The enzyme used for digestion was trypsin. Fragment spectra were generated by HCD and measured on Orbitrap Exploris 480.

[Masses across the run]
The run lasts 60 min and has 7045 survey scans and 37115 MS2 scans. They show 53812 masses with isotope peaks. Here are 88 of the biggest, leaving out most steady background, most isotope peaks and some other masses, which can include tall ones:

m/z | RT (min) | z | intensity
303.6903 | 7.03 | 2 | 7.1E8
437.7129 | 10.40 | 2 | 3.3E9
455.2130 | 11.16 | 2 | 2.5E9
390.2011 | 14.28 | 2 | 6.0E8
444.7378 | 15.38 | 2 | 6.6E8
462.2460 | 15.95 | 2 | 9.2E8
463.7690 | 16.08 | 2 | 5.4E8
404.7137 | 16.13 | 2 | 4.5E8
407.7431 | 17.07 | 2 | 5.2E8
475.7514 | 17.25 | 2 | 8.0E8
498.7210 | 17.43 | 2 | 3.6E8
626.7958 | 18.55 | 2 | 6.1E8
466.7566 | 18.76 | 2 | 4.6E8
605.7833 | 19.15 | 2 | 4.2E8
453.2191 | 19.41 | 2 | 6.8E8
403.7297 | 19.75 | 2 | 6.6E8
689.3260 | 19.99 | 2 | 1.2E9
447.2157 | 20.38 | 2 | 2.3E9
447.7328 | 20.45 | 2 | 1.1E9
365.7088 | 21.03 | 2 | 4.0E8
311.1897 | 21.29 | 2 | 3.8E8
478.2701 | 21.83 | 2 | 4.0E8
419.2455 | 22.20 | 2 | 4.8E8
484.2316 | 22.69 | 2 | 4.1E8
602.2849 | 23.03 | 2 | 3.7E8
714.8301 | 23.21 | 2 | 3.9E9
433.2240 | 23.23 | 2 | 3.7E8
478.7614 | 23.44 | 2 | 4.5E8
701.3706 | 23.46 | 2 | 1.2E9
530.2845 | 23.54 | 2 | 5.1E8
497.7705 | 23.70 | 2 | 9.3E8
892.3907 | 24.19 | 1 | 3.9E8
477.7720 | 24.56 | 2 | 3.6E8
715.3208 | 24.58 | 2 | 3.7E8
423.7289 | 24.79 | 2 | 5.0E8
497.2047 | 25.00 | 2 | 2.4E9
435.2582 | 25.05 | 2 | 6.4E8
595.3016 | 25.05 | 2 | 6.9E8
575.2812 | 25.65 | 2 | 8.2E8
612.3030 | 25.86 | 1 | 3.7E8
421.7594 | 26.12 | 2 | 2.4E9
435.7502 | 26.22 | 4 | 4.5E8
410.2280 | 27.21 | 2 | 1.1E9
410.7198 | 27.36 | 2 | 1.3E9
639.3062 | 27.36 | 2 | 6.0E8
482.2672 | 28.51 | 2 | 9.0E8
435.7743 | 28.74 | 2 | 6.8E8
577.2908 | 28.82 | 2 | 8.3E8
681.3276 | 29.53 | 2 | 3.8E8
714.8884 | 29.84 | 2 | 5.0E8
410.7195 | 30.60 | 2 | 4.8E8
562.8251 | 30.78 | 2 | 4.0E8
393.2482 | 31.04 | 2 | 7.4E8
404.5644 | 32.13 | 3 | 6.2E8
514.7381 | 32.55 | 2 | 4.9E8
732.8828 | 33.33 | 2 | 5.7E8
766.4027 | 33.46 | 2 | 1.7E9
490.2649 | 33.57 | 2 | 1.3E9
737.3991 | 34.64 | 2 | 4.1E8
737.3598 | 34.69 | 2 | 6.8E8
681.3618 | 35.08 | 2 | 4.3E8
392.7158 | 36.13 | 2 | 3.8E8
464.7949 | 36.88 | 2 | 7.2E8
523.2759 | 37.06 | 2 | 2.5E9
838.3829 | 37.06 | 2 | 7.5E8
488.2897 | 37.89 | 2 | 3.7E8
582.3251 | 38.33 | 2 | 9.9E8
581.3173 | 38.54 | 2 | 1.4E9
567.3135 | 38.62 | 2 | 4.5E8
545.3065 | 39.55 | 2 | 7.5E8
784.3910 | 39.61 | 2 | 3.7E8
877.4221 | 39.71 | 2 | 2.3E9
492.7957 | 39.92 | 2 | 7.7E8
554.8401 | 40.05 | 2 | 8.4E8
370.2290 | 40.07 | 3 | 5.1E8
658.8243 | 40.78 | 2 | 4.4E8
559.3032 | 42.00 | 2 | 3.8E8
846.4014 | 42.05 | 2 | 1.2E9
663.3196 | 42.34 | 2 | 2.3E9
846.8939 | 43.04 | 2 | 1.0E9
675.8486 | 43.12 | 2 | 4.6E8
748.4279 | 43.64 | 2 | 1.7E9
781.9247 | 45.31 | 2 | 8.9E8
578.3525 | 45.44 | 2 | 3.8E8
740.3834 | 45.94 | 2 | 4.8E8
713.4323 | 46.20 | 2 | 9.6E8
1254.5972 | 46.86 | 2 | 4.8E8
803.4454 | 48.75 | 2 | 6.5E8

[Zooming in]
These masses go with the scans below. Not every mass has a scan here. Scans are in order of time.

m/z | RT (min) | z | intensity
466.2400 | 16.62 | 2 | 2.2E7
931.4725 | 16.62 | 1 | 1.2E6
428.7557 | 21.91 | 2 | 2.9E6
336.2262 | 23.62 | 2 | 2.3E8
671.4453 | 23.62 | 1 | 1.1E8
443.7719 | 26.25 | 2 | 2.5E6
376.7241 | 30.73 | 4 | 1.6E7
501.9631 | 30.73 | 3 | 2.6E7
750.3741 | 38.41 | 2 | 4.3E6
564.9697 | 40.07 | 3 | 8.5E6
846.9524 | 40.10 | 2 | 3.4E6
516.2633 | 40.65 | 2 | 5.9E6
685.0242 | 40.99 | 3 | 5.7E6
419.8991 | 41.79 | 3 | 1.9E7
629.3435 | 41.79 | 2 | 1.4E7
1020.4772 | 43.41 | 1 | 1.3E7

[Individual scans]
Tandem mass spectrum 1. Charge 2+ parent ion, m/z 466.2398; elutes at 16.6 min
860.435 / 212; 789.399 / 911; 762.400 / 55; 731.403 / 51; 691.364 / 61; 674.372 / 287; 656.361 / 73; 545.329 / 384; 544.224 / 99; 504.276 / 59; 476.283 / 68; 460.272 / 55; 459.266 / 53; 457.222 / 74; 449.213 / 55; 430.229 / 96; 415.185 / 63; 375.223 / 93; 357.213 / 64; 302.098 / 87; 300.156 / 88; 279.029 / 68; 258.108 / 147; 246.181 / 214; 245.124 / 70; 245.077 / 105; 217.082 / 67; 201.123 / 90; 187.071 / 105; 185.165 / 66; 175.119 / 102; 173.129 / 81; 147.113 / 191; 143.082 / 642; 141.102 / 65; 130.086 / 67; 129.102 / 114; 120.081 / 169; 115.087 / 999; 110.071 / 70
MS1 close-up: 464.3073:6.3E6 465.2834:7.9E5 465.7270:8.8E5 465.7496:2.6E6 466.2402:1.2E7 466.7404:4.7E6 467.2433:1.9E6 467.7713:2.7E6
Best candidate: AADEGLEVK (near certain, 99%)
Marked peaks: 147.113 -> y1, 246.181 -> y2, 375.223 -> y3, 545.329 -> y5, 674.372 -> y6, 789.399 -> y7, 860.435 -> y8, 143.082 -> b2, 258.108 -> b3, 129.102 -> y1-18, 130.086 -> y1-17, 357.213 -> y3-18, 656.361 -> y6-18, 115.087 -> a2, 187.071 -> internal AD, 217.082 -> internal DE-28, 245.077 -> internal DE, 300.156 -> internal EGL, 302.098 -> internal DEG, 415.185 -> internal DEGL

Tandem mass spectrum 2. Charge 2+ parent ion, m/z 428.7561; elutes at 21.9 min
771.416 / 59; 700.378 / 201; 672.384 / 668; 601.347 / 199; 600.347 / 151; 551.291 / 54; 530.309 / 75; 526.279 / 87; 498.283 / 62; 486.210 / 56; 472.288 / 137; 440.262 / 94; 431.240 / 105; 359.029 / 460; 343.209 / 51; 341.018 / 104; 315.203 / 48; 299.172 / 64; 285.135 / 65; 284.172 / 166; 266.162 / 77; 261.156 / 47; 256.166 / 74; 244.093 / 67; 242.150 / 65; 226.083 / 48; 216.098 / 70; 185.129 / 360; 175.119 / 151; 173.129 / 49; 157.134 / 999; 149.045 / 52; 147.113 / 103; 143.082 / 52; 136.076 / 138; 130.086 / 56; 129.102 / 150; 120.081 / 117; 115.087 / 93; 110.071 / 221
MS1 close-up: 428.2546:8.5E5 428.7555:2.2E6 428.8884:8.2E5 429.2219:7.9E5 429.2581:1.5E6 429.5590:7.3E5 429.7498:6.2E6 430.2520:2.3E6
Best candidate: AIAAVFHK (near certain, 99%)
Marked peaks: 147.113 -> y1, 284.172 -> y2, 431.240 -> y3, 530.309 -> y4, 601.347 -> y5, 672.384 -> y6, 185.129 -> b2, 256.166 -> b3, 129.102 -> y1-18, 130.086 -> y1-17, 266.162 -> y2-18, 157.134 -> a2, 115.087 -> internal AA-28, 143.082 -> internal AA, 242.150 -> internal AAV, 285.135 -> internal FH, 110.071 -> H immonium, 120.081 -> F immonium
Looks chimeric with: VGGYHAPYPPAR, charge 3, m/z 428.89; its peaks: 175.119 -> y1, 343.209 -> y3, 440.262 -> y4, 700.378 -> y6, 771.416 -> y7

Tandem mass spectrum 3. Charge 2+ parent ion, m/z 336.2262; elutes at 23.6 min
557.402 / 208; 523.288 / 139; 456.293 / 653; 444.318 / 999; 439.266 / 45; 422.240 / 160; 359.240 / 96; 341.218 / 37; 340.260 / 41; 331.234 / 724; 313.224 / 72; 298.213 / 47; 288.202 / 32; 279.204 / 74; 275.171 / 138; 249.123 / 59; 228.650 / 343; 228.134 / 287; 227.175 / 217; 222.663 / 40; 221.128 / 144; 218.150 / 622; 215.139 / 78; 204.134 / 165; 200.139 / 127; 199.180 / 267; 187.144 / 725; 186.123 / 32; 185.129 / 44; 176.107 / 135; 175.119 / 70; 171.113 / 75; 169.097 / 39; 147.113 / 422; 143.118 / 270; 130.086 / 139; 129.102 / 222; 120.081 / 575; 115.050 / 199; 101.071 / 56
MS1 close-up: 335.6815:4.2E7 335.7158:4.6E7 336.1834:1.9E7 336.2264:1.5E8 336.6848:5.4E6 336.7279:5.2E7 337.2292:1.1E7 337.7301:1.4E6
Best candidate: GGLILAK (near certain, 99%)
Marked peaks: 147.113 -> y1, 218.150 -> y2, 331.234 -> y3, 444.318 -> y4, 222.663 -> y4(2+), 557.402 -> y5, 279.204 -> y5(2+), 115.050 -> b2, 228.134 -> b3, 341.218 -> b4, 129.102 -> y1-18, 130.086 -> y1-17, 313.224 -> y3-18, 200.139 -> a3, 143.118 -> internal GL-28, 171.113 -> internal GL, 185.129 -> internal LA, 199.180 -> internal LI-28, 227.175 -> internal LI, 298.213 -> internal ILA, 340.260 -> internal LIL

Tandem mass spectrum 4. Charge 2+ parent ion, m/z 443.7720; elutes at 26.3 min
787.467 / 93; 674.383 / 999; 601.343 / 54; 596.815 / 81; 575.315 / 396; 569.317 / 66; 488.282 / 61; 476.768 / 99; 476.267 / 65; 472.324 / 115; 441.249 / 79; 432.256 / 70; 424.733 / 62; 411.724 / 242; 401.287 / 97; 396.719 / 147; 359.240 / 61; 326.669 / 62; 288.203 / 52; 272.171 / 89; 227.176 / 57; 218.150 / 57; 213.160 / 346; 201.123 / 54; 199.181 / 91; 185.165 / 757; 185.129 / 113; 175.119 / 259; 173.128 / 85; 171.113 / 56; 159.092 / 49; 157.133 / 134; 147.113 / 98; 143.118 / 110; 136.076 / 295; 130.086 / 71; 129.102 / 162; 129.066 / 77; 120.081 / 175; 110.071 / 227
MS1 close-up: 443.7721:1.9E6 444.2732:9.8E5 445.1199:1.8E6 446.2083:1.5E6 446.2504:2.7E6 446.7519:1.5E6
Best candidate: VIVSEALR (near certain, 99%)
Marked peaks: 175.119 -> y1, 288.203 -> y2, 359.240 -> y3, 488.282 -> y4, 575.315 -> y5, 674.383 -> y6, 787.467 -> y7, 213.160 -> b2, 185.165 -> a2, 157.133 -> internal AL-28, 185.129 -> internal AL

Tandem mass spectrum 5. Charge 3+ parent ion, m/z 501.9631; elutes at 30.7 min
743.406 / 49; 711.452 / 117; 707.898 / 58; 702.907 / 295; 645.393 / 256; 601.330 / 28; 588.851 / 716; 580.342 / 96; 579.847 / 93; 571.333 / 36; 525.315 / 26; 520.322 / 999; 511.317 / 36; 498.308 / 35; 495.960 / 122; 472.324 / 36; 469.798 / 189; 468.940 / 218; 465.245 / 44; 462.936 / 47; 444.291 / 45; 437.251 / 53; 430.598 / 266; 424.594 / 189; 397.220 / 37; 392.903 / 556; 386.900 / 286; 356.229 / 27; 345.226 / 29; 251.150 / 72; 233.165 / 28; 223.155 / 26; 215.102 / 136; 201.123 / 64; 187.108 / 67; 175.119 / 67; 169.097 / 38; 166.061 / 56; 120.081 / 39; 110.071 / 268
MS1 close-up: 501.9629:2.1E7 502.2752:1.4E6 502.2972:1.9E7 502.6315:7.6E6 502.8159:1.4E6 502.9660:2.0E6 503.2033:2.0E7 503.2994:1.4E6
Best candidate: VDIHTARPGIVIGR (near certain, 99%)
Marked peaks: 175.119 -> y1, 345.226 -> y3, 444.291 -> y4, 711.452 -> y7, 356.229 -> y7(2+), 469.798 -> y9(2+), 520.322 -> y10(2+), 588.851 -> y11(2+), 392.903 -> y11(3+), 645.393 -> y12(2+), 430.598 -> y12(3+), 702.907 -> y13(2+), 468.940 -> y13(3+), 215.102 -> b2, 465.245 -> b4, 397.220 -> b7(2+), 511.317 -> y10-18(2+), 579.847 -> y11-18(2+), 571.333 -> b11-18(2+), 187.108 -> a2, 437.251 -> a4, 495.960 -> p-18(3+), 223.155 -> internal IH-28, 251.150 -> internal IH, 110.071 -> H immonium

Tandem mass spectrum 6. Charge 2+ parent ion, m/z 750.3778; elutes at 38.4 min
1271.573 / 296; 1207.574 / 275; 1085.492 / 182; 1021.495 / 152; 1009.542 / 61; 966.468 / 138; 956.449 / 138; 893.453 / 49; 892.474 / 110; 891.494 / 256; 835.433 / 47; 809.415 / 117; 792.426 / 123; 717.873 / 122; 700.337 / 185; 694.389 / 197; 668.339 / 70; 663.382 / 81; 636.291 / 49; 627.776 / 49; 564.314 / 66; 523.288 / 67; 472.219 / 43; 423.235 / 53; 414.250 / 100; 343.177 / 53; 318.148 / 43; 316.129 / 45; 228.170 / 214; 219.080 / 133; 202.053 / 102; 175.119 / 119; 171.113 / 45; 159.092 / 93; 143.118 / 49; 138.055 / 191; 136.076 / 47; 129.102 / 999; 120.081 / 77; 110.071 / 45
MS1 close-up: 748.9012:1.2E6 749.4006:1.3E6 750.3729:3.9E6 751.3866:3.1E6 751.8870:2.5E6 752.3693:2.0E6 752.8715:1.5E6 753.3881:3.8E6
Best candidate: VKWEM(ox)DGTLTFR selected as M+1 (very likely, 90%)
Marked peaks: 175.119 -> y1, 423.235 -> y3, 694.389 -> y6, 809.415 -> y7, 956.449 -> y8, 1085.492 -> y9, 1271.573 -> y10, 636.291 -> y10(2+), 700.337 -> y11(2+), 228.170 -> b2, 414.250 -> b3, 1021.495 -> y9-64, 1207.574 -> y10-64, 627.776 -> y10-17(2+), 668.339 -> y11-64(2+), 717.873 -> p-64(2+), 120.081 -> F immonium, 159.092 -> W immonium

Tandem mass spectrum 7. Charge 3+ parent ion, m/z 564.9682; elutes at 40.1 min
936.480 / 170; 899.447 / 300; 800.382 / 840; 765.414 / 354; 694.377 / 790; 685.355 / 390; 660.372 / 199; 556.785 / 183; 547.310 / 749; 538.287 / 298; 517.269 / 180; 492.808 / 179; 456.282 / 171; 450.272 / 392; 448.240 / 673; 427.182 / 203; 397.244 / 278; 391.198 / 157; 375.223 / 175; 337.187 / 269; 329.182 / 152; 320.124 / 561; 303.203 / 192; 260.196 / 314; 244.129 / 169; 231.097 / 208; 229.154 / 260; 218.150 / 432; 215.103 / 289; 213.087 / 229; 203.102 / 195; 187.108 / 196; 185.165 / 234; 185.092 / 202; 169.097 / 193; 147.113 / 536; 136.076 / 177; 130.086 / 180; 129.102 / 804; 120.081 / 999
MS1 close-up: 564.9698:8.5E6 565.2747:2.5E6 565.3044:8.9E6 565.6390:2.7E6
Best candidate: VDKIFGPGNAFVTEAK (near certain, 99%)
Marked peaks: 147.113 -> y1, 218.150 -> y2, 448.240 -> y4, 547.310 -> y5, 694.377 -> y6, 765.414 -> y7, 936.480 -> y9, 517.269 -> y10(2+), 215.103 -> b2, 456.282 -> b4, 660.372 -> b6, 129.102 -> y1-18, 130.086 -> y1-17, 329.182 -> y3-18, 187.108 -> a2, 244.129 -> internal DK, 120.081 -> F immonium
Looks chimeric with: ETVDFYDLK, charge 2, m/z 565.27; its peaks: 231.097 -> b2, 260.196 -> y2, 375.223 -> y3, 538.287 -> y4, 685.355 -> y5, 800.382 -> y6, 899.447 -> y7

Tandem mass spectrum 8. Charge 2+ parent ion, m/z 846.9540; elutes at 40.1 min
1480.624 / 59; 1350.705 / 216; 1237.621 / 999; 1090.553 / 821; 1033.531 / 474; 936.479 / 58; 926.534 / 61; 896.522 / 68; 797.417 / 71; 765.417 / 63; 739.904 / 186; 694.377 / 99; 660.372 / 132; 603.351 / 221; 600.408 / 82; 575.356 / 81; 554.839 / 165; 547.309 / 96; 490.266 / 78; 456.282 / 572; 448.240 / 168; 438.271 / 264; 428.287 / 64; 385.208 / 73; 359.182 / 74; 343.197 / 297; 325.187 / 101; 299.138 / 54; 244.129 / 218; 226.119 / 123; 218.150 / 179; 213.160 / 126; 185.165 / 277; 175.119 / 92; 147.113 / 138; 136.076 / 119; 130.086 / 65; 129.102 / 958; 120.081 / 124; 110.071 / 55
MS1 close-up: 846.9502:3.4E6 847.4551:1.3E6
The same neutral mass as scan 7, in a different charge state and at about the same time. Recurring here: scan 7's b6, y1, y2, y4, y5, y6, y7 and y9.
Best candidate: VDKIFGPGNAFVTEAK (near certain, 99%)
Marked peaks: 147.113 -> y1, 218.150 -> y2, 448.240 -> y4, 547.309 -> y5, 694.377 -> y6, 765.417 -> y7, 936.479 -> y9, 1033.531 -> y10, 1090.553 -> y11, 1237.621 -> y12, 1350.705 -> y13, 739.904 -> y14(2+), 797.417 -> y15(2+), 343.197 -> b3, 456.282 -> b4, 603.351 -> b5, 660.372 -> b6, 129.102 -> y1-18, 130.086 -> y1-17, 325.187 -> b3-18, 438.271 -> b4-18, 428.287 -> a4, 575.356 -> a5, 244.129 -> internal DK, 120.081 -> F immonium

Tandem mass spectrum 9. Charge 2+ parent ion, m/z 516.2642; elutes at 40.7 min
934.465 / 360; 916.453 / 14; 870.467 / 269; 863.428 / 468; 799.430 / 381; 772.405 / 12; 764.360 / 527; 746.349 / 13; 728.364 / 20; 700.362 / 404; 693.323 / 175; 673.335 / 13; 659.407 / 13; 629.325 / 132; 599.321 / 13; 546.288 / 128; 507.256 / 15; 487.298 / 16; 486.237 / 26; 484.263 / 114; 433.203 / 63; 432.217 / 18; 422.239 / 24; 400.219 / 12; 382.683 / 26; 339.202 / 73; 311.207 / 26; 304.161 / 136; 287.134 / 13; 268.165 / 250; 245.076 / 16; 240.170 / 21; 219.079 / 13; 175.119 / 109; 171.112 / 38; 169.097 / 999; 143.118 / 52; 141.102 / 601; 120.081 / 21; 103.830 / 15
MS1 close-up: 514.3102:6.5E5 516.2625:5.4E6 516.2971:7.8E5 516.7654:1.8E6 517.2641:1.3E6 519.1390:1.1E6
Best candidate: PAVAM(ox)LEER (near certain, 99%)
Marked peaks: 175.119 -> y1, 304.161 -> y2, 433.203 -> y3, 546.288 -> y4, 693.323 -> y5, 764.360 -> y6, 382.683 -> y6(2+), 863.428 -> y7, 432.217 -> y7(2+), 934.465 -> y8, 169.097 -> b2, 268.165 -> b3, 339.202 -> b4, 486.237 -> b5, 599.321 -> b6, 728.364 -> b7, 287.134 -> y2-17, 629.325 -> y5-64, 700.362 -> y6-64, 746.349 -> y6-18, 799.430 -> y7-64, 400.219 -> y7-64(2+), 870.467 -> y8-64, 916.453 -> y8-18, 422.239 -> b5-64, 141.102 -> a2, 240.170 -> a3, 311.207 -> a4, 484.263 -> p-64(2+), 507.256 -> p-18(2+), 143.118 -> internal AV-28, 171.112 -> internal AV, 219.079 -> internal AM(ox)

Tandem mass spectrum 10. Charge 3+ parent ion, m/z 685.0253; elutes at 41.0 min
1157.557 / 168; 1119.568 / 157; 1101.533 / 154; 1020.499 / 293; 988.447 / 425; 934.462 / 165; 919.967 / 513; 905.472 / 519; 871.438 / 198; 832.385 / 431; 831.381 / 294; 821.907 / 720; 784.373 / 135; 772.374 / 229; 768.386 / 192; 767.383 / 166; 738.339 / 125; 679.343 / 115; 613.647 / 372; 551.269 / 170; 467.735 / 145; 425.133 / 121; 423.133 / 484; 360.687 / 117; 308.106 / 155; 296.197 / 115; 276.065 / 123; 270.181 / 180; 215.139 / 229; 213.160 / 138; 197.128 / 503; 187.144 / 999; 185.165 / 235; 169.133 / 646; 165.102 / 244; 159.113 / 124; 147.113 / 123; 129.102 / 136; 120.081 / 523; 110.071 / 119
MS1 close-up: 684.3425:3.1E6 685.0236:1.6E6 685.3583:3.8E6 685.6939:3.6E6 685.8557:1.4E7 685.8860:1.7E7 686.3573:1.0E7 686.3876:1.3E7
Best candidate: TIPVVADTHVDPEFGTGAVK (near certain, 99%)
Marked peaks: 147.113 -> y1, 159.113 -> y3(2+), 905.472 -> y9, 1020.499 -> y10, 1119.568 -> y11, 679.343 -> y13(2+), 772.374 -> y15(2+), 821.907 -> y16(2+), 871.438 -> y17(2+), 919.967 -> y18(2+), 613.647 -> y18(3+), 215.139 -> b2, 129.102 -> y1-18, 197.128 -> b2-18, 187.144 -> a2, 270.181 -> internal VVA, 296.197 -> internal PVV, 110.071 -> H immonium, 120.081 -> F immonium

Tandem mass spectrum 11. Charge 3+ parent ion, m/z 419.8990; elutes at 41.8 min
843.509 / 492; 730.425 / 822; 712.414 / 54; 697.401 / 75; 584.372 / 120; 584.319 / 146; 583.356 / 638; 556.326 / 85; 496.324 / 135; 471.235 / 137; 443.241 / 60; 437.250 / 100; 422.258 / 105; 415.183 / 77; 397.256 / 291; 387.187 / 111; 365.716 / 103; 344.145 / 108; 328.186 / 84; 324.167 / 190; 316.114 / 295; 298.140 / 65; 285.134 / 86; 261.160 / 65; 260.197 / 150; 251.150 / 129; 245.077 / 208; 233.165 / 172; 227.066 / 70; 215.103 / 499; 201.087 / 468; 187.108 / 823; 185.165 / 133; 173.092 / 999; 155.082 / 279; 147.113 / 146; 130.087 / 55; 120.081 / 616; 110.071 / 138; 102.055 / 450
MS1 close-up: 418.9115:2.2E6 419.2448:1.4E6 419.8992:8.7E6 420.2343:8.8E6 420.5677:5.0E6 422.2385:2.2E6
Best candidate: AEDVLFSVHLK (near certain, 99%)
Marked peaks: 147.113 -> y1, 260.197 -> y2, 397.256 -> y3, 496.324 -> y4, 583.356 -> y5, 730.425 -> y6, 365.716 -> y6(2+), 843.509 -> y7, 422.258 -> y7(2+), 201.087 -> b2, 316.114 -> b3, 415.183 -> b4, 130.087 -> y1-17, 712.414 -> y6-18, 173.092 -> a2, 387.187 -> a4, 187.108 -> internal SV, 215.103 -> internal DV, 227.066 -> internal ED-18, 233.165 -> internal LF-28, 245.077 -> internal ED, 251.150 -> internal HL, 261.160 -> internal LF, 324.167 -> internal SVH, 328.186 -> internal DVL, 344.145 -> internal EDV, 437.250 -> internal SVHL, 471.235 -> internal FSVH, 102.055 -> E immonium, 110.071 -> H immonium, 120.081 -> F immonium

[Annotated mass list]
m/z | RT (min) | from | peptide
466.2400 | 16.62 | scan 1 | AADEGLEVK
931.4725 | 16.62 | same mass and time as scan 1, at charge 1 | AADEGLEVK
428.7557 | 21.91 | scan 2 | AIAAVFHK
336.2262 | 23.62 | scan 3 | GGLILAK
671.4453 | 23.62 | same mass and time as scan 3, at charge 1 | GGLILAK
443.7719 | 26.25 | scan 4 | VIVSEALR
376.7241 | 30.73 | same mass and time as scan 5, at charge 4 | VDIHTARPGIVIGR
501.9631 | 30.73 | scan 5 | VDIHTARPGIVIGR
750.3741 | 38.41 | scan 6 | VKWEM(ox)DGTLTFR selected as M+1
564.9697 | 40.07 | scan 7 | VDKIFGPGNAFVTEAK
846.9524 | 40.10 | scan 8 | VDKIFGPGNAFVTEAK
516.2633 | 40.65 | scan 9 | PAVAM(ox)LEER
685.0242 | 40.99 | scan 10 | TIPVVADTHVDPEFGTGAVK
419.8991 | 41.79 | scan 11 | AEDVLFSVHLK
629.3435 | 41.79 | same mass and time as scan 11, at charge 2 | AEDVLFSVHLK
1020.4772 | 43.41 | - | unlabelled